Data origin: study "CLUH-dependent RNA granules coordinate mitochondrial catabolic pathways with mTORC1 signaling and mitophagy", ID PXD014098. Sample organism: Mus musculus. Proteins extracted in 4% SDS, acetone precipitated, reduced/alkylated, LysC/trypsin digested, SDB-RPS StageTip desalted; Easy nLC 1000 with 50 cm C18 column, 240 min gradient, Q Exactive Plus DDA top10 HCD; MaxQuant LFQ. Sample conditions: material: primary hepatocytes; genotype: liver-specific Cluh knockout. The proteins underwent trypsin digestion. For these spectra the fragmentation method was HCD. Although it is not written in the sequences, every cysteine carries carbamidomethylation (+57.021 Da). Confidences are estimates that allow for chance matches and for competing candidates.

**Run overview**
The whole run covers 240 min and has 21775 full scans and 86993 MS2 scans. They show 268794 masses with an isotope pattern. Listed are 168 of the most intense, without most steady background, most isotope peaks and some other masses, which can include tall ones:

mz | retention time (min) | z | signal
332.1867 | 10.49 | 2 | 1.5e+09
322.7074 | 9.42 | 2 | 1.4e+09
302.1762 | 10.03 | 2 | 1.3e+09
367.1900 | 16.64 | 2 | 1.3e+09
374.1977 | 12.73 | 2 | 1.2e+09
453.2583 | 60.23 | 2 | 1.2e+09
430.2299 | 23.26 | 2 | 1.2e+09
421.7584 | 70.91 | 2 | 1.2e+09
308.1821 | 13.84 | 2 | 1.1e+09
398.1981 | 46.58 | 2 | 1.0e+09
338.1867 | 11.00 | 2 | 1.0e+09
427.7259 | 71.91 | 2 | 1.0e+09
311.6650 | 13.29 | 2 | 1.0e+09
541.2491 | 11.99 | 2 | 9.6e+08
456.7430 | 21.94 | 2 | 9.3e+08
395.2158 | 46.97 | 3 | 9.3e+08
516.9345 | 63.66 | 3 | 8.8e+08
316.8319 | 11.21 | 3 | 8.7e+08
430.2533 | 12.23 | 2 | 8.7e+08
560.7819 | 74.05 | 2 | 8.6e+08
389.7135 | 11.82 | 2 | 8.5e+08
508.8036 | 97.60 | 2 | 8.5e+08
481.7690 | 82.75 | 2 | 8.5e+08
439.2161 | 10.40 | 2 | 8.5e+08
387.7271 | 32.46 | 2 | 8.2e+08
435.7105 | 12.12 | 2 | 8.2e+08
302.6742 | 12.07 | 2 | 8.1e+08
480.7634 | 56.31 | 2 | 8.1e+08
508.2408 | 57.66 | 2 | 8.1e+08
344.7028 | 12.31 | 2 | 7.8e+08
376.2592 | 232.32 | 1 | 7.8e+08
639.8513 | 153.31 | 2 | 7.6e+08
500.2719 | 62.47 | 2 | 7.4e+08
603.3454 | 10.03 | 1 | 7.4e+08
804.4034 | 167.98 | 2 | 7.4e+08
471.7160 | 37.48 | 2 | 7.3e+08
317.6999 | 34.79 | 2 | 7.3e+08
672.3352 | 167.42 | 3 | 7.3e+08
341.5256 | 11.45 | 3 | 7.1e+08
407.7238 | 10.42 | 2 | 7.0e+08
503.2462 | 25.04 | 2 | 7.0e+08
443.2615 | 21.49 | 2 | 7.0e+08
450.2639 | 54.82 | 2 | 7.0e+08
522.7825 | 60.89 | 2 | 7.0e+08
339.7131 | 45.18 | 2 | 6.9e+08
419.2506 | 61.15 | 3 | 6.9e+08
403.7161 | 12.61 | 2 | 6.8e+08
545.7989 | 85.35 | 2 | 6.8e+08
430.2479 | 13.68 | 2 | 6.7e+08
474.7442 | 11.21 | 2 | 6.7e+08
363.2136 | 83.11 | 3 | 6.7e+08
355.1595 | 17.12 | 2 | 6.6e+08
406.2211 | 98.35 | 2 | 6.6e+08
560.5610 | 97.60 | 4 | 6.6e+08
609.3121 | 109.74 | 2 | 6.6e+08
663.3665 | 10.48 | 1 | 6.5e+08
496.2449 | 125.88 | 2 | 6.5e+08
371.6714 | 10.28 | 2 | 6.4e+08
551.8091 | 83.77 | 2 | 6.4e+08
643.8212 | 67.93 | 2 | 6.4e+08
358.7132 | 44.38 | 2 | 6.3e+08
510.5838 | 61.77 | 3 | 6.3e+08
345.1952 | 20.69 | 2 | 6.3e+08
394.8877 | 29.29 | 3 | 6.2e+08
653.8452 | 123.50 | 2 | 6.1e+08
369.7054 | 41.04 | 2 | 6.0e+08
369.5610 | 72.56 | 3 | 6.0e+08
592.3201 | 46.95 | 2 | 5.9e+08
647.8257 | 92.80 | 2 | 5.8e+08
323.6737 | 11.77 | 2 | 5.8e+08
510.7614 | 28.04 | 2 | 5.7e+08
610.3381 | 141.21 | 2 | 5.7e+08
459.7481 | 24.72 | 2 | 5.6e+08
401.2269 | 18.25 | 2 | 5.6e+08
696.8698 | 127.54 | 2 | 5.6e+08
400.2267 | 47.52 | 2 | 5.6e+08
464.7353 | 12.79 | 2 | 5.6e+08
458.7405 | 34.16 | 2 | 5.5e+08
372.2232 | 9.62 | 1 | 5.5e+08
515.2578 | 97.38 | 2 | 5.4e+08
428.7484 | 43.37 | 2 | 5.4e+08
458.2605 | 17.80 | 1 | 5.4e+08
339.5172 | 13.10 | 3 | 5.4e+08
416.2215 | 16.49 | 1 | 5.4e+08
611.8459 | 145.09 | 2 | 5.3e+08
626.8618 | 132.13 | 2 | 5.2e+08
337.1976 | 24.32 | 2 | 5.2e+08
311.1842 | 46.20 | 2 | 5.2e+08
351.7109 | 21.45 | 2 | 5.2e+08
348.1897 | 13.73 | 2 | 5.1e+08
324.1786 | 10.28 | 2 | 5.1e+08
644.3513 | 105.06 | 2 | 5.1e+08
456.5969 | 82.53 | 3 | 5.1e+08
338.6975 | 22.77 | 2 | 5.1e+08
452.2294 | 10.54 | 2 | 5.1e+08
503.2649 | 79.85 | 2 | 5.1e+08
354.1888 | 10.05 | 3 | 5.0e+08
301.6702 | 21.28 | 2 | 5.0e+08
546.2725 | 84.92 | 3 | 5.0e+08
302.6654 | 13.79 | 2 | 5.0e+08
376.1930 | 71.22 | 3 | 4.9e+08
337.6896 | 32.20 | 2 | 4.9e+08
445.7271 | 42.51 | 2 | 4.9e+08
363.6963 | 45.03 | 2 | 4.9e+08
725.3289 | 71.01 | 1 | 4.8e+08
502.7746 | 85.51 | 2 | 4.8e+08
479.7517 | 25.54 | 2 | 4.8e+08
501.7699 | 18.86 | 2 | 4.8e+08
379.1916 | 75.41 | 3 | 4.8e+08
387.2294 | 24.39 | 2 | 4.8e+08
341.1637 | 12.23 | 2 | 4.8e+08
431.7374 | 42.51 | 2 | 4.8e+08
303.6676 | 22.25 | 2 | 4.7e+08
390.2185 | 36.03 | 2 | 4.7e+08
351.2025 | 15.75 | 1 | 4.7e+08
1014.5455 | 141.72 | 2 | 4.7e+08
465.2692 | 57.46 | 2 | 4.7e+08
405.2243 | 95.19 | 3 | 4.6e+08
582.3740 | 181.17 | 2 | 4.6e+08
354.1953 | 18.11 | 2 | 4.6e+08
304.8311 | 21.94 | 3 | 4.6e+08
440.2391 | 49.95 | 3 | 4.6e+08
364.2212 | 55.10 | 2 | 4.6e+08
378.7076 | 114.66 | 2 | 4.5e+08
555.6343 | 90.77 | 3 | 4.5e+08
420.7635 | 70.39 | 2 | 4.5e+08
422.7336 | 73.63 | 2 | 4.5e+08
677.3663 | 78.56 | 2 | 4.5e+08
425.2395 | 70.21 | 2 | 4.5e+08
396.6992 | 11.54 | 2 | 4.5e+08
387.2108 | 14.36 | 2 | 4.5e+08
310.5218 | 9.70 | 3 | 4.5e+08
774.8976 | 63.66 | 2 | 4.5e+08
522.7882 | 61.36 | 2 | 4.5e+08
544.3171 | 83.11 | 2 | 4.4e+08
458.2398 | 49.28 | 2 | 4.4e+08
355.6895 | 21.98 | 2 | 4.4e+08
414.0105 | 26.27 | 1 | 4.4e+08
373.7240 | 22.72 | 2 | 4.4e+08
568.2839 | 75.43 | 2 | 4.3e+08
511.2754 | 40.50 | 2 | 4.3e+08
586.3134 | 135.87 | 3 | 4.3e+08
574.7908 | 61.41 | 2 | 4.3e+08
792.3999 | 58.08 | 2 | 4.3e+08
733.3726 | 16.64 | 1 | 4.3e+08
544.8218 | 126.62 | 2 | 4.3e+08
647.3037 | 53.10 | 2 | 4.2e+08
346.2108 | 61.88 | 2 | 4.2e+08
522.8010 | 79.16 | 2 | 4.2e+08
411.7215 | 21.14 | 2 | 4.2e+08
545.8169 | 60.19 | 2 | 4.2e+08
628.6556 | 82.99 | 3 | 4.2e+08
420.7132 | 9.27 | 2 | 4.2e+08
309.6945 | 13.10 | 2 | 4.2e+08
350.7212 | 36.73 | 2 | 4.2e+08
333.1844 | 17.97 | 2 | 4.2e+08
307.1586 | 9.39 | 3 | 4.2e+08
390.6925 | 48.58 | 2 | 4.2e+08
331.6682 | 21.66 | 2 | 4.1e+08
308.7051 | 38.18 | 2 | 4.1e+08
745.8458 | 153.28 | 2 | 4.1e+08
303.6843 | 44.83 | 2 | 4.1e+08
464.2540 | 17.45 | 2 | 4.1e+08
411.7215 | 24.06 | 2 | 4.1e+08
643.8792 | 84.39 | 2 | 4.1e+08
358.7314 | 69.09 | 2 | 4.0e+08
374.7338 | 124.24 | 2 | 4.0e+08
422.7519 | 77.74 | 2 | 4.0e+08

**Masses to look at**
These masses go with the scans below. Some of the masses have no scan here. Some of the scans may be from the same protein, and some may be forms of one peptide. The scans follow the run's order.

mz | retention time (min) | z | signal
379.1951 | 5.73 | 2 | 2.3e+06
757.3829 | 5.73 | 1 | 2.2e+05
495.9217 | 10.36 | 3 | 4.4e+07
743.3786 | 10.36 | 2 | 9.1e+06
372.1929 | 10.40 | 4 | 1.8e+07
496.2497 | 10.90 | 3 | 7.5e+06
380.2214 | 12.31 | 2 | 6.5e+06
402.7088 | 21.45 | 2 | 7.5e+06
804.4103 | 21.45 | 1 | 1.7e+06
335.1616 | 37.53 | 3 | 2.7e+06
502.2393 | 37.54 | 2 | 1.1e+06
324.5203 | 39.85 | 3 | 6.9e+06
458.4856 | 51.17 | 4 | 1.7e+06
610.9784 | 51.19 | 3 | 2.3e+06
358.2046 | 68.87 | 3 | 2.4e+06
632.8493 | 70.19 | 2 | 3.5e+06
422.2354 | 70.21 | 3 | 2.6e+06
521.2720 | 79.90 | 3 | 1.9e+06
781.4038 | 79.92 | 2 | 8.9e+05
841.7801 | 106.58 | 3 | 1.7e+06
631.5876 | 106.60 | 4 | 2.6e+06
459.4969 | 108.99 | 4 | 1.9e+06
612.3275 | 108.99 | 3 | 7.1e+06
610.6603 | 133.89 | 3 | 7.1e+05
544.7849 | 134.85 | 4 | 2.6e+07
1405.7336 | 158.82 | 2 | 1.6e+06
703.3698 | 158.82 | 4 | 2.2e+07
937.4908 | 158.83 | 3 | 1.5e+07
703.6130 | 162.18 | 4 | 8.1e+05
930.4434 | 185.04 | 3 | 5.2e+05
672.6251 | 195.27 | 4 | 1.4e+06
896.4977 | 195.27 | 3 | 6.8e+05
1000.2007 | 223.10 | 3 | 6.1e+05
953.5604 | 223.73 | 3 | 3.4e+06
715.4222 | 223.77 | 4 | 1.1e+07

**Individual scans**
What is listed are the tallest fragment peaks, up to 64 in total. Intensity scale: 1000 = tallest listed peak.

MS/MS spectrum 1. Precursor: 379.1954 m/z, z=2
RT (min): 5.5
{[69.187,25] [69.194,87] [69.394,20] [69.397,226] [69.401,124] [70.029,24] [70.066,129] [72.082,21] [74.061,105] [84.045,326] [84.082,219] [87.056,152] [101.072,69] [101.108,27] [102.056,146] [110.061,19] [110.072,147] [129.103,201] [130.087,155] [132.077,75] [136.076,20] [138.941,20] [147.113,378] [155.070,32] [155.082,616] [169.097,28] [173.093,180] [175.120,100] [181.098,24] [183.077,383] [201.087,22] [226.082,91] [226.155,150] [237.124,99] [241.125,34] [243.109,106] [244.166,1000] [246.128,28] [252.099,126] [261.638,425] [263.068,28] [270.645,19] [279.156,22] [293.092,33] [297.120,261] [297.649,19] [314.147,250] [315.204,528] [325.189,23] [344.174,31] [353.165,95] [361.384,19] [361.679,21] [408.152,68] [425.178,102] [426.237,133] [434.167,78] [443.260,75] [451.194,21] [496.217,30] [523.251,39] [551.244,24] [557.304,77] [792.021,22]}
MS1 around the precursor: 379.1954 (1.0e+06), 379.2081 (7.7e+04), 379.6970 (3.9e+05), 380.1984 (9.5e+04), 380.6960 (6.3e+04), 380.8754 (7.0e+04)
Candidate sequences:
1. EANQAPK (near certain, 99%)
Protein: Leucine-rich repeat-containing protein 59 (Lrrc59, Q922Q8)
Ions assigned:
| m/z | ion |
|---|---|
| 147.113 | y1 |
| 244.166 | y2 |
| 315.204 | y3 |
| 443.260 | y4 |
| 557.304 | y5 |
| 279.156 | y5(2+) |
| 201.087 | b2 |
| 129.103 | y1-H2O |
| 130.087 | y1-NH3 |
| 226.155 | y2-H2O |
| 426.237 | y4-NH3 |
| 270.645 | y5-NH3(2+) |
| 183.077 | b2-H2O |
| 297.120 | b3-H2O |
| 425.178 | b4-H2O |
| 496.217 | b5-H2O |
| 102.056 | a1 |
| 173.093 | a2 |
| 169.097 | internal AP |
| 243.109 | internal NQ |
| 314.147 | internal ANQ |
| 70.066 | imm P |
| 84.045 | imm E-H2O |
| 84.082 | imm K-NH3 |
| 87.056 | imm N |
| 101.072 | imm Q |
| 101.108 | imm K |

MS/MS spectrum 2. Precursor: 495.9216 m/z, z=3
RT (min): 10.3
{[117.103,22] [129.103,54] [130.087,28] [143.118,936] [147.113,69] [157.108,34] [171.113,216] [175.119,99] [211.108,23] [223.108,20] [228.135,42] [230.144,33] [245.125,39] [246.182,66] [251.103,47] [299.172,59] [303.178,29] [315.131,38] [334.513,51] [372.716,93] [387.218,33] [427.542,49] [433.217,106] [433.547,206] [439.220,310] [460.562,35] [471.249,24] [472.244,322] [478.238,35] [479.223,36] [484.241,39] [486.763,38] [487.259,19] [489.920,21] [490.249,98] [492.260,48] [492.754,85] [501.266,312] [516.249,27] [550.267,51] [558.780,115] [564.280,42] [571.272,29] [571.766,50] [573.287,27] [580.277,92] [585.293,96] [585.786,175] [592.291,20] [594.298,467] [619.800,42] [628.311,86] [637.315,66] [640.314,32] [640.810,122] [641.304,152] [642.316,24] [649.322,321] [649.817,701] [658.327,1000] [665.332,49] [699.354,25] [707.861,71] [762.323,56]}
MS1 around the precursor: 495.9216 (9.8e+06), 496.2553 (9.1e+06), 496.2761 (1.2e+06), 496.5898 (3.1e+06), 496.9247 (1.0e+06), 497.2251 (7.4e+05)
Candidate sequences:
1. AVQADQERERQR (near certain, 99%)
Protein: Leucine-rich repeat-containing protein 59 (Lrrc59, Q922Q8)
Ions assigned:
| m/z | ion |
|---|---|
| 175.119 | y1 |
| 303.178 | y2 |
| 230.144 | y3(2+) |
| 372.716 | y5(2+) |
| 501.266 | y7(2+) |
| 558.780 | y8(2+) |
| 594.298 | y9(2+) |
| 658.327 | y10(2+) |
| 439.220 | y10(3+) |
| 707.861 | y11(2+) |
| 472.244 | y11(3+) |
| 171.113 | b2 |
| 299.172 | b3 |
| 592.291 | b10(2+) |
| 157.108 | y1-H2O |
| 492.260 | y7-H2O(2+) |
| 492.754 | y7-NH3(2+) |
| 550.267 | y8-NH3(2+) |
| 585.293 | y9-H2O(2+) |
| 585.786 | y9-NH3(2+) |
| 649.322 | y10-H2O(2+) |
| 649.817 | y10-NH3(2+) |
| 699.354 | y11-NH3(2+) |
| 143.118 | a2 |
| 489.920 | parent-H2O(3+) |
| 490.249 | parent-NH3(3+) |
| 228.135 | internal VQ |
| 315.131 | internal QAD |

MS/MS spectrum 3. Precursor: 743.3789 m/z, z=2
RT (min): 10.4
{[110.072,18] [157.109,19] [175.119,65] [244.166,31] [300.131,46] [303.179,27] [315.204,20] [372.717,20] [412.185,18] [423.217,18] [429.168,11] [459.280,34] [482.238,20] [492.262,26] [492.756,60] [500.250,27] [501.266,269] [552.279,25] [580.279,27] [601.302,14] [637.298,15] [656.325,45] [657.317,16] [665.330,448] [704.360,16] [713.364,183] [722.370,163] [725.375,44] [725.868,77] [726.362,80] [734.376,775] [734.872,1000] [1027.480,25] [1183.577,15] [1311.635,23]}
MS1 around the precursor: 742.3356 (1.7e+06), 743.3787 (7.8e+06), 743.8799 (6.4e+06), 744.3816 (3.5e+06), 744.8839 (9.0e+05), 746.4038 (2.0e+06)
The same neutral mass as scan 2, in a different charge state and at about the same time. The peaks in common include scan 2's y1, y2 and y7(2+).
Candidate sequences:
1. AVQADQERERQR (very likely, 90%)
Protein: Leucine-rich repeat-containing protein 59 (Lrrc59, Q922Q8)
Ions assigned:
| m/z | ion |
|---|---|
| 175.119 | y1 |
| 303.179 | y2 |
| 459.280 | y3 |
| 501.266 | y7(2+) |
| 1027.480 | b9 |
| 1183.577 | b10 |
| 1311.635 | b11 |
| 656.325 | b11(2+) |
| 157.109 | y1-H2O |
| 492.262 | y7-H2O(2+) |
| 492.756 | y7-NH3(2+) |
| 734.376 | parent-H2O(2+) |
| 734.872 | parent-NH3(2+) |

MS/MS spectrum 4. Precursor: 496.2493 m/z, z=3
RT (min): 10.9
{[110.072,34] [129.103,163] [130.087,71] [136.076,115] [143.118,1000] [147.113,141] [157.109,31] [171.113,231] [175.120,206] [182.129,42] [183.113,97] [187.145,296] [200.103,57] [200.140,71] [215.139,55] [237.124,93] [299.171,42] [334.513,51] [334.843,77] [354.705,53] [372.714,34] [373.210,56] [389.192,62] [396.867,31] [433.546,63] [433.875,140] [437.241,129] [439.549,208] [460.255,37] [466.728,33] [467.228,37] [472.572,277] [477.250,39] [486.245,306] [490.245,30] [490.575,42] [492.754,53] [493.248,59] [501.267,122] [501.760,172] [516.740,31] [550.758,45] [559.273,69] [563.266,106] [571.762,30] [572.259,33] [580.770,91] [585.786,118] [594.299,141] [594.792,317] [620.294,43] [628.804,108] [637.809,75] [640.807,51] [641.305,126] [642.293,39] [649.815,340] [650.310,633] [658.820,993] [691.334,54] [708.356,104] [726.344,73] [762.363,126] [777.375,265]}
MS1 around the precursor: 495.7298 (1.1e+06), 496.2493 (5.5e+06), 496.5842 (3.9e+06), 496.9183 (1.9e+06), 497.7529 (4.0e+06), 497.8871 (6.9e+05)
Compared with scan 2, the neutral mass is about 0.98 Da heavier. Shared peaks include scan 2's b2, b3, y1 and y5(2+). Shifted by that mass, divided by the ion's charge: that scan's y7(2+) to 501.760, y8(2+) to 559.273, y9(2+) to 594.792, y10(2+) to 658.820, y10(3+) to 439.549.
Candidate sequences:
1. AVQADQ(deam)ERERQR (toss-up, 60%)
2. AVQADQERERQ(deam)R (long shot, 35%)
Protein: Leucine-rich repeat-containing protein 59 (Lrrc59, Q922Q8)
Ions assigned for the leading candidate:
| m/z | ion |
|---|---|
| 175.120 | y1 |
| 372.714 | y5(2+) |
| 437.241 | y6(2+) |
| 501.760 | y7(2+) |
| 559.273 | y8(2+) |
| 594.792 | y9(2+) |
| 658.820 | y10(2+) |
| 439.549 | y10(3+) |
| 708.356 | y11(2+) |
| 472.572 | y11(3+) |
| 171.113 | b2 |
| 299.171 | b3 |
| 157.109 | y1-H2O |
| 492.754 | y7-H2O(2+) |
| 493.248 | y7-NH3(2+) |
| 550.758 | y8-NH3(2+) |
| 585.786 | y9-H2O(2+) |
| 649.815 | y10-H2O(2+) |
| 650.310 | y10-NH3(2+) |
| 467.228 | b5-H2O |
| 143.118 | a2 |
| 490.245 | parent-H2O(3+) |
| 490.575 | parent-NH3(3+) |
| 200.103 | internal QA |

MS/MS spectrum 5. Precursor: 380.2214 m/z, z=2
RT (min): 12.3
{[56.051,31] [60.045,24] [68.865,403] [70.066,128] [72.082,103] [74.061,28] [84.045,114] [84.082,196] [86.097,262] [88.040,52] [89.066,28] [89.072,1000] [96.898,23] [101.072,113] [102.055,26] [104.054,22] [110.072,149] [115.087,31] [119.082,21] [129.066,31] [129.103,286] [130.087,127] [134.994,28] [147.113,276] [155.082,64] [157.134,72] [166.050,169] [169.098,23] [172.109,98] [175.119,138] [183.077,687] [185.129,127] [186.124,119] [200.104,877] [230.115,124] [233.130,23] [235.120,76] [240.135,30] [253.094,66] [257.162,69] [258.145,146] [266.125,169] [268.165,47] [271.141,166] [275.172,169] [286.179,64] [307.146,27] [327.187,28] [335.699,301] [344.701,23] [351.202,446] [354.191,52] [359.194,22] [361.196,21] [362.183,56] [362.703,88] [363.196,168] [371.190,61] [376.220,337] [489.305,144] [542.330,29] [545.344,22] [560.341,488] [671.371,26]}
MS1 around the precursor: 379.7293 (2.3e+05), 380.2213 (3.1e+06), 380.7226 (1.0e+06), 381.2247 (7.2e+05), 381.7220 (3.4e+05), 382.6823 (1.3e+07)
Candidate sequences:
1. AQALTQK (near certain, 99%)
Protein: ATP-dependent zinc metalloprotease YME1L1 (Yme1l1, O88967)
Ions assigned:
| m/z | ion |
|---|---|
| 147.113 | y1 |
| 275.172 | y2 |
| 376.220 | y3 |
| 489.305 | y4 |
| 560.341 | y5 |
| 344.701 | y6(2+) |
| 200.104 | b2 |
| 271.141 | b3 |
| 129.103 | y1-H2O |
| 130.087 | y1-NH3 |
| 257.162 | y2-H2O |
| 258.145 | y2-NH3 |
| 359.194 | y3-NH3 |
| 542.330 | y5-H2O |
| 671.371 | y6-NH3 |
| 335.699 | y6-H2O(2+) |
| 183.077 | b2-NH3 |
| 172.109 | a2 |
| 157.134 | internal AL-CO |
| 185.129 | internal AL |
| 230.115 | internal TQ |
| 268.165 | internal ALT-H2O |
| 286.179 | internal ALT |
| 74.061 | imm T |
| 84.045 | imm Q-NH3 |
| 84.082 | imm K-NH3 |
| 86.097 | imm L/I |
| 101.072 | imm Q |

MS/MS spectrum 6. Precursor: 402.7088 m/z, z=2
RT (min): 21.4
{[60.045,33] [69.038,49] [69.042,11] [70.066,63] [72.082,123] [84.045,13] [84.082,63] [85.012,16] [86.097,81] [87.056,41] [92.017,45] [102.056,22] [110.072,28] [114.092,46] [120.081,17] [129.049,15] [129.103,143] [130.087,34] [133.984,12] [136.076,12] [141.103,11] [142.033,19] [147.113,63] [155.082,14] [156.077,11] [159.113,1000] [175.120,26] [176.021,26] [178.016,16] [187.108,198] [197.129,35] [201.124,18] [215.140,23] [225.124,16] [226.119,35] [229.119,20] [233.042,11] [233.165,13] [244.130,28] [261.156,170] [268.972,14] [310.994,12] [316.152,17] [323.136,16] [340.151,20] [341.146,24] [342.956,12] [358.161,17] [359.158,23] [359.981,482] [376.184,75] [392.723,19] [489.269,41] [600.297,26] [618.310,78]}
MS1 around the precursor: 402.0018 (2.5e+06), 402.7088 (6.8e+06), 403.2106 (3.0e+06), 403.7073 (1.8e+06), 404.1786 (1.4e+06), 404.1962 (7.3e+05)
Candidate sequences:
1. SVEIDNK (near certain, 99%)
Protein: ATP-dependent zinc metalloprotease YME1L1 (Yme1l1, O88967)
Ions assigned:
| m/z | ion |
|---|---|
| 147.113 | y1 |
| 261.156 | y2 |
| 376.184 | y3 |
| 489.269 | y4 |
| 618.310 | y5 |
| 187.108 | b2 |
| 316.152 | b3 |
| 129.103 | y1-H2O |
| 130.087 | y1-NH3 |
| 244.130 | y2-NH3 |
| 359.158 | y3-NH3 |
| 600.297 | y5-H2O |
| 60.045 | a1 |
| 159.113 | a2 |
| 201.124 | internal VE-CO |
| 229.119 | internal VE |
| 340.151 | internal EID-H2O |
| 358.161 | internal EID |
| 72.082 | imm V |
| 84.045 | imm E-H2O |
| 84.082 | imm K-NH3 |
| 86.097 | imm L/I |
| 87.056 | imm N |
| 102.056 | imm E |

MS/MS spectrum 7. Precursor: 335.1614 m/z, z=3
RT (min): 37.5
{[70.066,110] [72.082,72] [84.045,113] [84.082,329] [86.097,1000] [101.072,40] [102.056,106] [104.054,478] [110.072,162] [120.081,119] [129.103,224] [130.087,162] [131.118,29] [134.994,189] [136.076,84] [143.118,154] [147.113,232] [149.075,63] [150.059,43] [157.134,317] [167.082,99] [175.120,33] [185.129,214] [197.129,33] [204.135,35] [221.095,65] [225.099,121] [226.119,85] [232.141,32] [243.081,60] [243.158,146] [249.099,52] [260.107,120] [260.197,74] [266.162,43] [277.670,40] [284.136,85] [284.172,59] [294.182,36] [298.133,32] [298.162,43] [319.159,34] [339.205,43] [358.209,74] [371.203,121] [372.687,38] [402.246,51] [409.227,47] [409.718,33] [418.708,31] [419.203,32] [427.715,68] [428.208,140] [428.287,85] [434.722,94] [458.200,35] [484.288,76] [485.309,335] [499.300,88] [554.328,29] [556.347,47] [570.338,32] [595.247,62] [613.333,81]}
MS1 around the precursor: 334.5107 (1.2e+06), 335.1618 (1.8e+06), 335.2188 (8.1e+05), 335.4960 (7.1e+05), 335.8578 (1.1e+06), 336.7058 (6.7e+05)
Candidate sequences:
1. MQMELSHK (near certain, 99%)
Protein: Mitotic spindle assembly checkpoint protein MAD1 (Mad1l1, Q9WTX8)
Ions assigned:
| m/z | ion |
|---|---|
| 147.113 | y1 |
| 284.172 | y2 |
| 371.203 | y3 |
| 484.288 | y4 |
| 613.333 | y5 |
| 372.687 | y6(2+) |
| 260.107 | b2 |
| 129.103 | y1-H2O |
| 130.087 | y1-NH3 |
| 266.162 | y2-H2O |
| 298.162 | y5-H2O(2+) |
| 427.715 | y7-H2O(2+) |
| 428.208 | y7-NH3(2+) |
| 243.081 | b2-NH3 |
| 84.045 | imm E-H2O |
| 84.082 | imm K-NH3 |
| 86.097 | imm L/I |
| 101.072 | imm Q |
| 102.056 | imm E |
| 104.054 | imm M |
| 110.072 | imm H |

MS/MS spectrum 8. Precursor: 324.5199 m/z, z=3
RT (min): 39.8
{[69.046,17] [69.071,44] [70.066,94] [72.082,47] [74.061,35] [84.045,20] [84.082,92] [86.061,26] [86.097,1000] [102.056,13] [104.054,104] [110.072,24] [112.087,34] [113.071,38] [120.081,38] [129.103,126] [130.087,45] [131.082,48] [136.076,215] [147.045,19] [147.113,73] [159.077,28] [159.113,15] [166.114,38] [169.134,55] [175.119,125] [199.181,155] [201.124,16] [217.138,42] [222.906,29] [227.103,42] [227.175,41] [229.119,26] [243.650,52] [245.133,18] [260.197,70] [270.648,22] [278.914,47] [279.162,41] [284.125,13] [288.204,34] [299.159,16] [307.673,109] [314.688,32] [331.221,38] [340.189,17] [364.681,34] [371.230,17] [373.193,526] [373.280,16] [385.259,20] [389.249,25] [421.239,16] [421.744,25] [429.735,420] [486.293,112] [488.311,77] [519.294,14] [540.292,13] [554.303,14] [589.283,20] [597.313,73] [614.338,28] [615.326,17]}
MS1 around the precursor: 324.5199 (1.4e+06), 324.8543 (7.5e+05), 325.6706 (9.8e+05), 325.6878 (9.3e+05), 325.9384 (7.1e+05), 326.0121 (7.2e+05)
Candidate sequences:
1. ILMGPERR (near certain, 99%)
Protein: ATP-dependent zinc metalloprotease YME1L1 (Yme1l1, O88967)
Ions assigned:
| m/z | ion |
|---|---|
| 175.119 | y1 |
| 331.221 | y2 |
| 166.114 | y2(2+) |
| 279.162 | y4(2+) |
| 614.338 | y5 |
| 307.673 | y5(2+) |
| 373.193 | y6(2+) |
| 429.735 | y7(2+) |
| 227.175 | b2 |
| 540.292 | y4-NH3 |
| 270.648 | y4-NH3(2+) |
| 597.313 | y5-NH3 |
| 299.159 | y5-NH3(2+) |
| 364.681 | y6-NH3(2+) |
| 199.181 | a2 |
| 217.138 | internal LM-CO |
| 227.103 | internal PE |
| 245.133 | internal LM |
| 284.125 | internal GPE |
| 70.066 | imm P |
| 84.045 | imm E-H2O |
| 86.097 | imm L/I |
| 102.056 | imm E |
| 104.054 | imm M |
| 112.087 | imm R-NH3 |

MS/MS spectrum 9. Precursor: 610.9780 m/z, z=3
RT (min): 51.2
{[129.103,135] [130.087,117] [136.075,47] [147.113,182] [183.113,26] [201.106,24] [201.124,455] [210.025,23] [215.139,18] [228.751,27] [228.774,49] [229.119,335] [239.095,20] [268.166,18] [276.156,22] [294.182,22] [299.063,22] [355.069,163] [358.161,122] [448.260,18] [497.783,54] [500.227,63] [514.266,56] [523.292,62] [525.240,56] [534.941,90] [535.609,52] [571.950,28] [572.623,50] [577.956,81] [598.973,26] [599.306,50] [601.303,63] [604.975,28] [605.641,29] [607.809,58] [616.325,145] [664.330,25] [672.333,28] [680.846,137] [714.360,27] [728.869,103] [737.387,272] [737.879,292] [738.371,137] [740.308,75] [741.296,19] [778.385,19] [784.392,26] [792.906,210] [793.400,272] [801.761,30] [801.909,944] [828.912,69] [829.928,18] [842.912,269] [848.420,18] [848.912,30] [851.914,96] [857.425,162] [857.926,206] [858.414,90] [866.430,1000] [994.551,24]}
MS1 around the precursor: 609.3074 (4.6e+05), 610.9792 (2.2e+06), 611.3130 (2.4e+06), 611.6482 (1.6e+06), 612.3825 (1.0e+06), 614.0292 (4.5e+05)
Candidate sequences:
1. VEELEGERSRLEQEK (near certain, 99%)
Protein: Mitotic spindle assembly checkpoint protein MAD1 (Mad1l1, Q9WTX8)
Ions assigned:
| m/z | ion |
|---|---|
| 147.113 | y1 |
| 276.156 | y2 |
| 523.292 | y8(2+) |
| 616.325 | y10(2+) |
| 680.846 | y11(2+) |
| 737.387 | y12(2+) |
| 801.909 | y13(2+) |
| 534.941 | y13(3+) |
| 866.430 | y14(2+) |
| 577.956 | y14(3+) |
| 229.119 | b2 |
| 358.161 | b3 |
| 714.360 | b12(2+) |
| 778.385 | b13(2+) |
| 842.912 | b14(2+) |
| 129.103 | y1-H2O |
| 130.087 | y1-NH3 |
| 607.809 | y10-NH3(2+) |
| 672.333 | y11-NH3(2+) |
| 728.869 | y12-NH3(2+) |
| 792.906 | y13-H2O(2+) |
| 793.400 | y13-NH3(2+) |
| 857.425 | y14-H2O(2+) |
| 201.124 | a2 |
| 604.975 | parent-H2O(3+) |
| 857.926 | y14-H2O(2+) isotope |

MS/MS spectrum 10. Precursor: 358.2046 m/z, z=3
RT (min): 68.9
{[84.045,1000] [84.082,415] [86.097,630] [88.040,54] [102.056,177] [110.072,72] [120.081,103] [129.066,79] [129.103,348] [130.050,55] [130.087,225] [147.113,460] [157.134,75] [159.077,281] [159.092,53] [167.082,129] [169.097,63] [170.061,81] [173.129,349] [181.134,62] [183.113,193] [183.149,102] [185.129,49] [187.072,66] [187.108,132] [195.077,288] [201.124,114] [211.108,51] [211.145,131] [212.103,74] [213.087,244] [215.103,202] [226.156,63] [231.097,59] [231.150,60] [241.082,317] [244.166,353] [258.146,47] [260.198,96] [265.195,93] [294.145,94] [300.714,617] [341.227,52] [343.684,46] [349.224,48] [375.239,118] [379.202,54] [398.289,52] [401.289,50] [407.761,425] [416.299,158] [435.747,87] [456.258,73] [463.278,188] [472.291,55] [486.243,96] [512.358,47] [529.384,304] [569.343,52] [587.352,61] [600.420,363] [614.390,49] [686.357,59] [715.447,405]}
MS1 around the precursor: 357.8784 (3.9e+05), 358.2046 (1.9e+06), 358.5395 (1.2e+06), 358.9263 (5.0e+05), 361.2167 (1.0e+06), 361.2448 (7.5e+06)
Candidate sequences:
1. EEVDALRLK (near certain, 99%)
Protein: Mitotic spindle assembly checkpoint protein MAD1 (Mad1l1, Q9WTX8)
Ions assigned:
| m/z | ion |
|---|---|
| 147.113 | y1 |
| 260.198 | y2 |
| 416.299 | y3 |
| 529.384 | y4 |
| 265.195 | y4(2+) |
| 600.420 | y5 |
| 300.714 | y5(2+) |
| 715.447 | y6 |
| 407.761 | y7(2+) |
| 129.103 | y1-H2O |
| 130.087 | y1-NH3 |
| 398.289 | y3-H2O |
| 512.358 | y4-NH3 |
| 349.224 | y6-H2O(2+) |
| 463.278 | y8-H2O(2+) |
| 241.082 | b2-H2O |
| 102.056 | a1 |
| 231.097 | a2 |
| 157.134 | internal AL-CO |
| 159.077 | internal DA-CO |
| 185.129 | internal AL |
| 187.072 | internal DA |
| 187.108 | internal VD-CO |
| 215.103 | internal VD |
| 341.227 | internal ALR |
| 456.258 | internal DALR |
| 84.045 | imm E-H2O |
| 84.082 | imm K-NH3 |
| 86.097 | imm L/I |
| 88.040 | imm D |

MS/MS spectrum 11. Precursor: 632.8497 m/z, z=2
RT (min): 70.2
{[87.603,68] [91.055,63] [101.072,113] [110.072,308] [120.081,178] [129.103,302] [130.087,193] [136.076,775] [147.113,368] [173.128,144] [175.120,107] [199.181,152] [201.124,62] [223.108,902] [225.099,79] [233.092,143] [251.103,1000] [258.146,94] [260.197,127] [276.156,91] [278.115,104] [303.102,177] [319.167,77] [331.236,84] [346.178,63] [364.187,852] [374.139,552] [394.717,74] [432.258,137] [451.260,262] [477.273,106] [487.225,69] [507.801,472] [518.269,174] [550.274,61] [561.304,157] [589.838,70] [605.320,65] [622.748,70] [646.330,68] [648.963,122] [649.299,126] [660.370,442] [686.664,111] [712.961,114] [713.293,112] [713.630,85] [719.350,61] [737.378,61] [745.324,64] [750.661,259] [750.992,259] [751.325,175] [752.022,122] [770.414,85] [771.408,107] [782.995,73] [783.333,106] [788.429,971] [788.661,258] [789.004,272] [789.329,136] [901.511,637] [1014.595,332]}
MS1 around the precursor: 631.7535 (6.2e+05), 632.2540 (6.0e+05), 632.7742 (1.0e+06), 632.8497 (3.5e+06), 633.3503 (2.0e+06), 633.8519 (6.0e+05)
Candidate sequences:
1. SYLIQVEREK (near certain, 99%)
Protein: Mitotic spindle assembly checkpoint protein MAD1 (Mad1l1, Q9WTX8)
Ions assigned:
| m/z | ion |
|---|---|
| 147.113 | y1 |
| 276.156 | y2 |
| 432.258 | y3 |
| 561.304 | y4 |
| 660.370 | y5 |
| 788.429 | y6 |
| 394.717 | y6(2+) |
| 901.511 | y7 |
| 451.260 | y7(2+) |
| 1014.595 | y8 |
| 507.801 | y8(2+) |
| 251.103 | b2 |
| 364.187 | b3 |
| 477.273 | b4 |
| 129.103 | y1-H2O |
| 130.087 | y1-NH3 |
| 258.146 | y2-H2O |
| 770.414 | y6-H2O |
| 771.408 | y6-NH3 |
| 233.092 | b2-H2O |
| 346.178 | b3-H2O |
| 223.108 | a2 |
| 101.072 | imm Q |
| 136.076 | imm Y |

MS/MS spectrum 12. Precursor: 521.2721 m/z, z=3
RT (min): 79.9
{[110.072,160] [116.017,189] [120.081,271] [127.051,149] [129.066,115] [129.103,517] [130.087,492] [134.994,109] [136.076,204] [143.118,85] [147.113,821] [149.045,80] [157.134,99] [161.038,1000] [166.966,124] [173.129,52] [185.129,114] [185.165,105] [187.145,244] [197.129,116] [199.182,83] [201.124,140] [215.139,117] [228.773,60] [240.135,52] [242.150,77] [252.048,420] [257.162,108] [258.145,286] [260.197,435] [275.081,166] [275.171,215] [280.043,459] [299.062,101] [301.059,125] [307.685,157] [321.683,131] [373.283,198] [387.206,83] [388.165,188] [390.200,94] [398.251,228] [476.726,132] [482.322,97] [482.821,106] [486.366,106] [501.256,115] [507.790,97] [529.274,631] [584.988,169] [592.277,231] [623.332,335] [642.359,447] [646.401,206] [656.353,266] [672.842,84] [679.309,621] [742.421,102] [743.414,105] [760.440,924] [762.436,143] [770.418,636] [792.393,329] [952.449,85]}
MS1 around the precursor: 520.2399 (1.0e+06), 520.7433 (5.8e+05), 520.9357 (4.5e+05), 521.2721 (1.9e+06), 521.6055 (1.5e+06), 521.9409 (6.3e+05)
Candidate sequences:
1. GRVSELQLSAMDQK (near certain, 99%)
Protein: Mitotic spindle assembly checkpoint protein MAD1 (Mad1l1, Q9WTX8)
Ions assigned:
| m/z | ion |
|---|---|
| 147.113 | y1 |
| 275.171 | y2 |
| 390.200 | y3 |
| 592.277 | y5 |
| 679.309 | y6 |
| 792.393 | y7 |
| 529.274 | b5 |
| 642.359 | b6 |
| 321.683 | b6(2+) |
| 770.418 | b7 |
| 129.103 | y1-H2O |
| 130.087 | y1-NH3 |
| 257.162 | y2-H2O |
| 258.145 | y2-NH3 |
| 742.421 | a7 |

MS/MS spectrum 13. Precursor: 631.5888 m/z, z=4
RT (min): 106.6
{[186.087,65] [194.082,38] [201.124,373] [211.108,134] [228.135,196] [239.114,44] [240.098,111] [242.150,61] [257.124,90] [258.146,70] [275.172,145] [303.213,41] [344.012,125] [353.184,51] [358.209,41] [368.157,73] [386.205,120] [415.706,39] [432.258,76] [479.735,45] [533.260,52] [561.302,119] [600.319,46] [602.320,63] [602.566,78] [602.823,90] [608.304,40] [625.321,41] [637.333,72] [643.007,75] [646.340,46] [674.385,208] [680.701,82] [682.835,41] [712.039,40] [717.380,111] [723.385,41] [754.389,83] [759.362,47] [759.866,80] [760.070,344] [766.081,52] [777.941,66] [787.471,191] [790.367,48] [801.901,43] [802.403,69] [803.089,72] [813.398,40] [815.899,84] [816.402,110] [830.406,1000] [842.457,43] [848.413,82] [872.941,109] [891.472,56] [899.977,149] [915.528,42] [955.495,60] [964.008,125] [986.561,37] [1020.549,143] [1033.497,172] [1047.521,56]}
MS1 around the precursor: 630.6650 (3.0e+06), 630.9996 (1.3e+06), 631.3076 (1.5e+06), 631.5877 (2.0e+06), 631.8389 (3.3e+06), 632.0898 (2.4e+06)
Candidate sequences:
1. VQQQLQDEVRQANAQLLEERK (near certain, 99%)
Protein: Mitotic spindle assembly checkpoint protein MAD1 (Mad1l1, Q9WTX8)
Ions assigned:
| m/z | ion |
|---|---|
| 303.213 | y2 |
| 432.258 | y3 |
| 561.302 | y4 |
| 674.385 | y5 |
| 787.471 | y6 |
| 915.528 | y7 |
| 986.561 | y8 |
| 777.941 | y13(2+) |
| 842.457 | y14(2+) |
| 899.977 | y15(2+) |
| 600.319 | y15(3+) |
| 964.008 | y16(2+) |
| 643.007 | y16(3+) |
| 1020.549 | y17(2+) |
| 680.701 | y17(3+) |
| 723.385 | y18(3+) |
| 766.081 | y19(3+) |
| 228.135 | b2 |
| 891.472 | y15-NH3(2+) |
| 955.495 | y16-NH3(2+) |
| 211.108 | b2-NH3 |
| 257.124 | internal ANA |

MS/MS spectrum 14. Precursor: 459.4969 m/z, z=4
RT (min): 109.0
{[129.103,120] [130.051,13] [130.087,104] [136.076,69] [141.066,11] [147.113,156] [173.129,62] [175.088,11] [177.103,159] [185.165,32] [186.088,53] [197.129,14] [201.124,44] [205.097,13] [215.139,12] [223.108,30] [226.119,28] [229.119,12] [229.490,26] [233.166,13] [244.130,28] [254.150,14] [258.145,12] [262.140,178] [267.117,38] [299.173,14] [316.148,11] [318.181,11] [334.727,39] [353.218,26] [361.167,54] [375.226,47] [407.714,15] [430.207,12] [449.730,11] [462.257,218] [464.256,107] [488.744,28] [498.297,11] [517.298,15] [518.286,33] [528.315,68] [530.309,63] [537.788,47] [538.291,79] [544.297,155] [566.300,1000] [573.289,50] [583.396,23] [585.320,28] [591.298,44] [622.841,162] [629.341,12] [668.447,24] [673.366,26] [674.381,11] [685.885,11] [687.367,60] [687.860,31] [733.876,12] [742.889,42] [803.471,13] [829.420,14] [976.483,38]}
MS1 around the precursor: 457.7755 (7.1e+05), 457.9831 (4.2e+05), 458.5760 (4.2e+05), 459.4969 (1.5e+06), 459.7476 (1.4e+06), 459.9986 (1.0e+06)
Candidate sequences:
1. GFLLRDRGTDLESLDK (near certain, 99%)
Protein: ATP-dependent zinc metalloprotease YME1L1 (Yme1l1, O88967)
Ions assigned:
| m/z | ion |
|---|---|
| 147.113 | y1 |
| 262.140 | y2 |
| 375.226 | y3 |
| 462.257 | y4 |
| 591.298 | y5 |
| 544.297 | y14(3+) |
| 205.097 | b2 |
| 318.181 | b3 |
| 566.300 | b10(2+) |
| 622.841 | b11(2+) |
| 687.367 | b12(2+) |
| 129.103 | y1-H2O |
| 130.087 | y1-NH3 |
| 244.130 | y2-H2O |
| 573.289 | y5-H2O |
| 177.103 | a2 |
| 173.129 | internal SL-CO |
| 201.124 | internal SL |
| 229.119 | internal DL |
| 430.207 | internal DRGT |

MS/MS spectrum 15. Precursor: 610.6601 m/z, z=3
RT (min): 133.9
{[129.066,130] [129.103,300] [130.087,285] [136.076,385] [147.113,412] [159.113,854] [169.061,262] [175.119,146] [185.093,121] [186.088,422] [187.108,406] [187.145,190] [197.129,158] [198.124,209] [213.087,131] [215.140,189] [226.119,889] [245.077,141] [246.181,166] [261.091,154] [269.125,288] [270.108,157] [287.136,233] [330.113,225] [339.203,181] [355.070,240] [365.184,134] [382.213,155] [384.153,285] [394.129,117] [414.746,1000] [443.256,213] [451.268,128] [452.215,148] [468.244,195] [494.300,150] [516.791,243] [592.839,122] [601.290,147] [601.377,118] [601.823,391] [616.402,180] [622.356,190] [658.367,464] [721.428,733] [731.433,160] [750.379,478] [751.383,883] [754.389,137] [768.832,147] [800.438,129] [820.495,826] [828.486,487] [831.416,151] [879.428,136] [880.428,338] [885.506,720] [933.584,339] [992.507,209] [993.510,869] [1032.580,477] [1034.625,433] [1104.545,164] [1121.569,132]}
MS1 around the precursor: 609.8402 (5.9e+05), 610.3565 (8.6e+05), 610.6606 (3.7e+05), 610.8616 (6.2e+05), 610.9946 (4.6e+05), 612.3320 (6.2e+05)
Candidate sequences:
1. ETNGLLTEELEGLQRK (very likely, 90%)
Protein: Mitotic spindle assembly checkpoint protein MAD1 (Mad1l1, Q9WTX8)
Ions assigned:
| m/z | ion |
|---|---|
| 147.113 | y1 |
| 601.377 | y5 |
| 601.823 | y10(2+) |
| 658.367 | y11(2+) |
| 800.438 | y14(2+) |
| 129.103 | y1-H2O |
| 130.087 | y1-NH3 |
| 213.087 | b2-H2O |
| 384.153 | b4-H2O |

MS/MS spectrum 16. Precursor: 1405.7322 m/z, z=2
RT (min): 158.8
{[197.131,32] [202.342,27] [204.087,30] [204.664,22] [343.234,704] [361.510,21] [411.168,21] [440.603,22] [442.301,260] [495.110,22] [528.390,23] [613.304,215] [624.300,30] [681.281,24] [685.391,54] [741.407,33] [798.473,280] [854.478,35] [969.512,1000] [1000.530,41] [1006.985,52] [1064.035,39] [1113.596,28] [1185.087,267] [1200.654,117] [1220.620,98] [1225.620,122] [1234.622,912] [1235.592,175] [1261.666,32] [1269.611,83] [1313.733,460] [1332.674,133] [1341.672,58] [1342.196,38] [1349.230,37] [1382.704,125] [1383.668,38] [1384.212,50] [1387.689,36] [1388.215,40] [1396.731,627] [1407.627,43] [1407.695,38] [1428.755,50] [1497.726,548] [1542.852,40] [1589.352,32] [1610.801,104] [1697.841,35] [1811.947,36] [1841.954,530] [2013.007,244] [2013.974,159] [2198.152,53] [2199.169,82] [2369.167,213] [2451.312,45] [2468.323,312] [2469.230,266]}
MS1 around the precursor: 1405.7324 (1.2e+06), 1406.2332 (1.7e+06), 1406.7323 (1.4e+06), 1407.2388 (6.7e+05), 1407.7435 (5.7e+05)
Candidate sequences:
1. GGNLRDKLDGNELDLSLSDLNEVPVK (near certain, 99%)
Protein: Leucine-rich repeat-containing protein 59 (Lrrc59, Q922Q8)
Ions assigned:
| m/z | ion |
|---|---|
| 343.234 | y3 |
| 442.301 | y4 |
| 685.391 | y6 |
| 798.473 | y7 |
| 1000.530 | y9 |
| 1113.596 | y10 |
| 1200.654 | y11 |
| 1313.733 | y12 |
| 1428.755 | y13 |
| 1841.954 | y17 |
| 2198.152 | y20 |
| 613.304 | b6 |
| 741.407 | b7 |
| 854.478 | b8 |
| 969.512 | b9 |
| 1269.611 | b12 |
| 1382.704 | b13 |
| 1497.726 | b14 |
| 1610.801 | b15 |
| 1697.841 | b16 |
| 2013.007 | b19 |
| 1006.985 | b19(2+) |
| 2369.167 | b22 |
| 1185.087 | b22(2+) |
| 1234.622 | b23(2+) |
| 1332.674 | b25(2+) |
| 2451.312 | y22-H2O |
| 1225.620 | b23-H2O(2+) |
| 1396.731 | parent-H2O(2+) |
| 197.131 | internal VP |
| 2199.169 | y20 isotope |

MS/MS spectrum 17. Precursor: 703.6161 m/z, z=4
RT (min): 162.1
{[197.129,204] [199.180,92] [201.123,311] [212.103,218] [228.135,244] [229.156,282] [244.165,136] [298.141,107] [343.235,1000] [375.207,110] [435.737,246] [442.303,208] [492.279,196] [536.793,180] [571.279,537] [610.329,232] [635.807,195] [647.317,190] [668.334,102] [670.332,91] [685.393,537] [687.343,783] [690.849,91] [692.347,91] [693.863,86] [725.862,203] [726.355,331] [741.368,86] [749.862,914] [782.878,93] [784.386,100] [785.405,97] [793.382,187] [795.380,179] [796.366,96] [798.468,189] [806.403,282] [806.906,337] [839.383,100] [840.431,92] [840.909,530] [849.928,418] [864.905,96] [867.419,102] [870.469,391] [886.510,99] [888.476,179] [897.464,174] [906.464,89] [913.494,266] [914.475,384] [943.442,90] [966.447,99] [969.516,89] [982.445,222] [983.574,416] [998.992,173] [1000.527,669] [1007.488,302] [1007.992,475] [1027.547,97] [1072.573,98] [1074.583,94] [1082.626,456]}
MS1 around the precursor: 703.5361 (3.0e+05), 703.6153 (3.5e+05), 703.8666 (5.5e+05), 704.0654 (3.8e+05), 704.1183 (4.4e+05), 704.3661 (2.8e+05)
Against scan 16, this peptide measures about 0.99 Da heavier. The peaks in common include scan 16's b9, y3, y4, y6, y7 and y9. Moved by the same mass, divided by the ion's charge: scan 16's b19(2+) to 1007.488.
Candidate sequences:
1. GGNLRDKLDGN(deam)ELDLSLSDLNEVPVK (likely, 80%)
2. GGN(deam)LRDKLDGNELDLSLSDLNEVPVK (long shot, 15%)
Protein: Leucine-rich repeat-containing protein 59 (Lrrc59, Q922Q8)
Ions assigned for the leading candidate:
| m/z | ion |
|---|---|
| 343.235 | y3 |
| 442.303 | y4 |
| 685.393 | y6 |
| 798.468 | y7 |
| 913.494 | y8 |
| 1000.527 | y9 |
| 969.516 | b9 |
| 571.279 | b11(2+) |
| 635.807 | b12(2+) |
| 692.347 | b13(2+) |
| 749.862 | b14(2+) |
| 806.403 | b15(2+) |
| 849.928 | b16(2+) |
| 906.464 | b17(2+) |
| 1007.488 | b19(2+) |
| 229.156 | y2-NH3 |
| 840.909 | b16-H2O(2+) |
| 897.464 | b17-H2O(2+) |
| 998.992 | b19-NH3(2+) |
| 197.129 | internal VP |
| 201.123 | internal LS |
| 228.135 | internal NL |
| 806.906 | b15(2+) isotope |
| 1007.992 | b19(2+) isotope |

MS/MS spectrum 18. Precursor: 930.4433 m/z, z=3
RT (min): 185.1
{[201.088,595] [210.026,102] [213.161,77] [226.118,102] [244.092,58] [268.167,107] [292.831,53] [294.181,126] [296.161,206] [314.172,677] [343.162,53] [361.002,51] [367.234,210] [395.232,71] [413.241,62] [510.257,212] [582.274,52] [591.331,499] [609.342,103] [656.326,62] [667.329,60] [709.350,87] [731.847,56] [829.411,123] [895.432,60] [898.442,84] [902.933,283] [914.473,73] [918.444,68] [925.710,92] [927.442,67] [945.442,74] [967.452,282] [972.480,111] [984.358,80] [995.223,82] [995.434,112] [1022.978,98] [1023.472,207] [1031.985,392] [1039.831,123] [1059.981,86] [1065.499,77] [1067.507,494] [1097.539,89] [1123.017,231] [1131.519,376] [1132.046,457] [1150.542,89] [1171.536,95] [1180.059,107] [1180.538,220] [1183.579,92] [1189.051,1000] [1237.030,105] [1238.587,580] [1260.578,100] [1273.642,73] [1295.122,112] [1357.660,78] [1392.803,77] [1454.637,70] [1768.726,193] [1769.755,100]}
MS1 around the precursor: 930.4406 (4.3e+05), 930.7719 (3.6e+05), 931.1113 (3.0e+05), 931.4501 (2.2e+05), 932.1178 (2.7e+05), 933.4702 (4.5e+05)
Candidate sequences: unassigned

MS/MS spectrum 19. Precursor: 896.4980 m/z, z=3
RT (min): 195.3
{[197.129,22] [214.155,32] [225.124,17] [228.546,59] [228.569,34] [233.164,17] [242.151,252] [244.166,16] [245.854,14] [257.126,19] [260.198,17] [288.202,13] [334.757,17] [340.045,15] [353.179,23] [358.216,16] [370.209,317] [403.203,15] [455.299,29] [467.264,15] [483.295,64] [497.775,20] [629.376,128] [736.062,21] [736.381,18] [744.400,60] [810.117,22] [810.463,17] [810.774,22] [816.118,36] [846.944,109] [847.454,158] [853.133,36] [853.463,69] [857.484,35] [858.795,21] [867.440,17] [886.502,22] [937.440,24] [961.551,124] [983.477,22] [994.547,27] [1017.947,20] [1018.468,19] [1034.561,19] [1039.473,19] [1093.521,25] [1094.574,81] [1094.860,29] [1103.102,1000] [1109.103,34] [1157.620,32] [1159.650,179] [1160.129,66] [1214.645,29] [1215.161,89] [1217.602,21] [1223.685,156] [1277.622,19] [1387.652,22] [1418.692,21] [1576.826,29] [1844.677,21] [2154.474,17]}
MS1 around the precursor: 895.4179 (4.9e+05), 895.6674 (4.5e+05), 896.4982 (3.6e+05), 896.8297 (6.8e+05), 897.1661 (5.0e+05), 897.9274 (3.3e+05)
Candidate sequences:
1. LQQLPADFGRLVNLQHLDLLNNR (very likely, 90%)
Protein: Leucine-rich repeat-containing protein 59 (Lrrc59, Q922Q8)
Ions assigned:
| m/z | ion |
|---|---|
| 403.203 | y3 |
| 629.376 | y5 |
| 744.400 | y6 |
| 857.484 | y7 |
| 994.547 | y8 |
| 497.775 | y8(2+) |
| 961.551 | y16(2+) |
| 1103.102 | y19(2+) |
| 1159.650 | y20(2+) |
| 1223.685 | y21(2+) |
| 816.118 | y21(3+) |
| 242.151 | b2 |
| 370.209 | b3 |
| 483.295 | b4 |
| 1094.574 | y19-NH3(2+) |
| 1214.645 | y21-H2O(2+) |
| 1215.161 | y21-NH3(2+) |
| 225.124 | b2-NH3 |
| 353.179 | b3-NH3 |
| 214.155 | a2 |
| 455.299 | a4 |
| 257.126 | internal QQ |
| 467.264 | internal QQLP |

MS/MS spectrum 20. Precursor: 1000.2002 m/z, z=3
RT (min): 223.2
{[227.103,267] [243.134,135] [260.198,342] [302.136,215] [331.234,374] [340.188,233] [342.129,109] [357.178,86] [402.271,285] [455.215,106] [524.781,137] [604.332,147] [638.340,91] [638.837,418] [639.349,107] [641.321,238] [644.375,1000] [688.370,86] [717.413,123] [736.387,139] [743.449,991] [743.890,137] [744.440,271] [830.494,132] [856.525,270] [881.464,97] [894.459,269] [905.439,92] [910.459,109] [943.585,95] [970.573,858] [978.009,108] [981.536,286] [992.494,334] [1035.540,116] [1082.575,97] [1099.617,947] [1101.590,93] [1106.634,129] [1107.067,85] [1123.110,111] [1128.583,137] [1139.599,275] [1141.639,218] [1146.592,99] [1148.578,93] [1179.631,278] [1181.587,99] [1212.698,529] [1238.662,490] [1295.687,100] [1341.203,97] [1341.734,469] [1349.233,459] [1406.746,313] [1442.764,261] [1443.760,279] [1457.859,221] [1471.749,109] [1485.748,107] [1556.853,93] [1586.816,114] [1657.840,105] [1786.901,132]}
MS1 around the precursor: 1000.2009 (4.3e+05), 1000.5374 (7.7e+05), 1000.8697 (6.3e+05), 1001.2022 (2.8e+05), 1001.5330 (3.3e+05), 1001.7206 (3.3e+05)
Candidate sequences:
1. SVDPEIIARGTVGFSGAELENLVNQAALK (near certain, 99%)
Protein: ATP-dependent zinc metalloprotease YME1L1 (Yme1l1, O88967)
Ions assigned:
| m/z | ion |
|---|---|
| 260.198 | y2 |
| 331.234 | y3 |
| 402.271 | y4 |
| 644.375 | y6 |
| 743.449 | y7 |
| 856.525 | y8 |
| 970.573 | y9 |
| 1099.617 | y10 |
| 1212.698 | y11 |
| 1341.734 | y12 |
| 1556.853 | y15 |
| 1123.110 | y22(2+) |
| 1179.631 | y23(2+) |
| 1349.233 | y26(2+) |
| 1406.746 | y27(2+) |
| 302.136 | b3 |
| 641.321 | b6 |
| 981.536 | b9 |
| 1139.599 | b11 |
| 1238.662 | b12 |
| 1295.687 | b13 |
| 1442.764 | b14 |
| 1586.816 | b16 |
| 1657.840 | b17 |
| 1786.901 | b18 |
| 1128.583 | b22(2+) |
| 1082.575 | y10-NH3 |
| 736.387 | b7-H2O |
| 639.349 | b13-H2O(2+) |
| 227.103 | internal PE |
| 243.134 | internal EI |
| 340.188 | internal PEI |
| 342.129 | internal DPE |
| 357.178 | internal LEN |
| 455.215 | internal DPEI |
| 1443.760 | b14 isotope |

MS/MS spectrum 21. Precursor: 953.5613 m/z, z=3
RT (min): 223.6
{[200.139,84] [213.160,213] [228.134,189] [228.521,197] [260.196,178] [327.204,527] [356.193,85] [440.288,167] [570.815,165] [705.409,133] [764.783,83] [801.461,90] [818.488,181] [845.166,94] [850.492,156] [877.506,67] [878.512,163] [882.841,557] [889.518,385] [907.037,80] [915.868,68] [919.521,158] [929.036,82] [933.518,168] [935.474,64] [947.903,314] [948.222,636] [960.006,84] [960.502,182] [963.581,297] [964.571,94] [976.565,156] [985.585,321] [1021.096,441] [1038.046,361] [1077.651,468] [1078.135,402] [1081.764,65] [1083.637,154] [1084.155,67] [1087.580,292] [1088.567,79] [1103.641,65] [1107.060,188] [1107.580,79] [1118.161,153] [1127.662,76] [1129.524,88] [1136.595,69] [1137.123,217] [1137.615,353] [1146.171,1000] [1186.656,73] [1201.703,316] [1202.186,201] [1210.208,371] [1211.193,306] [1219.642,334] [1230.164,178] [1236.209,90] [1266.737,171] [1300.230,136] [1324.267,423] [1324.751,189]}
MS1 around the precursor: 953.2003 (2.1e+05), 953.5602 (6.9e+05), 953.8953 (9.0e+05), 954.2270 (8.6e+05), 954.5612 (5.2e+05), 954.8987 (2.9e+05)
Candidate sequences:
1. LVNLQHLDLLNNRLVTLPVSFAQLK (near certain, 99%)
Protein: Leucine-rich repeat-containing protein 59 (Lrrc59, Q922Q8)
Ions assigned:
| m/z | ion |
|---|---|
| 260.196 | y2 |
| 889.518 | y8 |
| 1103.641 | y10 |
| 850.492 | y15(2+) |
| 907.037 | y16(2+) |
| 963.581 | y17(2+) |
| 1021.096 | y18(2+) |
| 1077.651 | y19(2+) |
| 1146.171 | y20(2+) |
| 1210.208 | y21(2+) |
| 1266.737 | y22(2+) |
| 882.841 | y23(3+) |
| 915.868 | y24(3+) |
| 213.160 | b2 |
| 327.204 | b3 |
| 440.288 | b4 |
| 705.409 | b6 |
| 818.488 | b7 |
| 933.518 | b8 |
| 878.512 | b15(2+) |
| 929.036 | b16(2+) |
| 985.585 | b17(2+) |
| 1083.637 | b19(2+) |
| 1236.209 | b22(2+) |
| 1300.230 | b23(2+) |
| 1201.703 | y21-NH3(2+) |
| 801.461 | b7-NH3 |
| 976.565 | b17-H2O(2+) |
| 1118.161 | b20-H2O(2+) |
| 200.139 | internal NL-CO |
| 228.134 | internal NL |
| 356.193 | internal NLQ |

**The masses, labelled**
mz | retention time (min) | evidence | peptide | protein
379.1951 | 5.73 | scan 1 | EANQAPK | Lrrc59
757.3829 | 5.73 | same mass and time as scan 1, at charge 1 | EANQAPK | Lrrc59
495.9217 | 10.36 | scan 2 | AVQADQERERQR | Lrrc59
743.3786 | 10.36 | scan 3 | AVQADQERERQR | Lrrc59
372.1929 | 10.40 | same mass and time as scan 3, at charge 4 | AVQADQERERQR | Lrrc59
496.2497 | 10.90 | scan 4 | AVQADQ(deam)ERERQR (site uncertain) | Lrrc59
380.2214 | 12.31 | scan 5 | AQALTQK | Yme1l1
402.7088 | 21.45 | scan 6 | SVEIDNK | Yme1l1
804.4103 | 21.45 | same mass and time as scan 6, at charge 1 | SVEIDNK | Yme1l1
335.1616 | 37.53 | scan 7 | MQMELSHK | Mad1l1
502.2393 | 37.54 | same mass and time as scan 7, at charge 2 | MQMELSHK | Mad1l1
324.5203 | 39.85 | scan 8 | ILMGPERR | Yme1l1
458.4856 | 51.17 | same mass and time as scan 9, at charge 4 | VEELEGERSRLEQEK | Mad1l1
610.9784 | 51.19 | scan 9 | VEELEGERSRLEQEK | Mad1l1
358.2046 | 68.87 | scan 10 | EEVDALRLK | Mad1l1
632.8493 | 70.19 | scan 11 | SYLIQVEREK | Mad1l1
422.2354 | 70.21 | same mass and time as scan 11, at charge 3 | SYLIQVEREK | Mad1l1
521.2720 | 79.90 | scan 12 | GRVSELQLSAMDQK | Mad1l1
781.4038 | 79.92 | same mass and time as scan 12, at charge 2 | GRVSELQLSAMDQK | Mad1l1
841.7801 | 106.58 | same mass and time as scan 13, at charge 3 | VQQQLQDEVRQANAQLLEERK | Mad1l1
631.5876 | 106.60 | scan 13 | VQQQLQDEVRQANAQLLEERK | Mad1l1
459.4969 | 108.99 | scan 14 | GFLLRDRGTDLESLDK | Yme1l1
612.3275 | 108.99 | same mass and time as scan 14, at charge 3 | GFLLRDRGTDLESLDK | Yme1l1
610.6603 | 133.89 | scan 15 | ETNGLLTEELEGLQRK | Mad1l1
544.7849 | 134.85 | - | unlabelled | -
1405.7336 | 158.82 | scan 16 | GGNLRDKLDGNELDLSLSDLNEVPVK | Lrrc59
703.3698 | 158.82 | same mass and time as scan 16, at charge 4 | GGNLRDKLDGNELDLSLSDLNEVPVK | Lrrc59
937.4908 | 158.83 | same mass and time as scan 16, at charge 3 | GGNLRDKLDGNELDLSLSDLNEVPVK | Lrrc59
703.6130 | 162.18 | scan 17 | GGNLRDKLDGN(deam)ELDLSLSDLNEVPVK (site uncertain) | Lrrc59
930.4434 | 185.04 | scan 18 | unlabelled | -
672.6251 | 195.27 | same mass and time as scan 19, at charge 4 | LQQLPADFGRLVNLQHLDLLNNR | Lrrc59
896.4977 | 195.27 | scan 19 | LQQLPADFGRLVNLQHLDLLNNR | Lrrc59
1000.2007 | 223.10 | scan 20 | SVDPEIIARGTVGFSGAELENLVNQAALK | Yme1l1
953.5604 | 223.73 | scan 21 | LVNLQHLDLLNNRLVTLPVSFAQLK | Lrrc59
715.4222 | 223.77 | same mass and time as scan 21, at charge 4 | LVNLQHLDLLNNRLVTLPVSFAQLK | Lrrc59

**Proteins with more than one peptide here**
- Scans 1, 2, 3, 4, 16, 17, 19 and 21: 5 peptides of Leucine-rich repeat-containing protein 59 (Lrrc59, Q922Q8). These scans cover residues 8-33, 74-108, 150-161 and 220-226 of its 307 residues.
- Scans 5, 6, 8, 14 and 20: 5 peptides of ATP-dependent zinc metalloprotease YME1L1 (Yme1l1, O88967). These scans cover residues 180-195, 221-227, 470-498 and 519-533 of its 715 residues.
- Scans 7, 9, 10, 11, 12, 13 and 15: 7 peptides of Mitotic spindle assembly checkpoint protein MAD1 (Mad1l1, Q9WTX8). These scans cover residues 62-79, 164-177, 274-289, 365-385 and 496-519 of its 717 residues.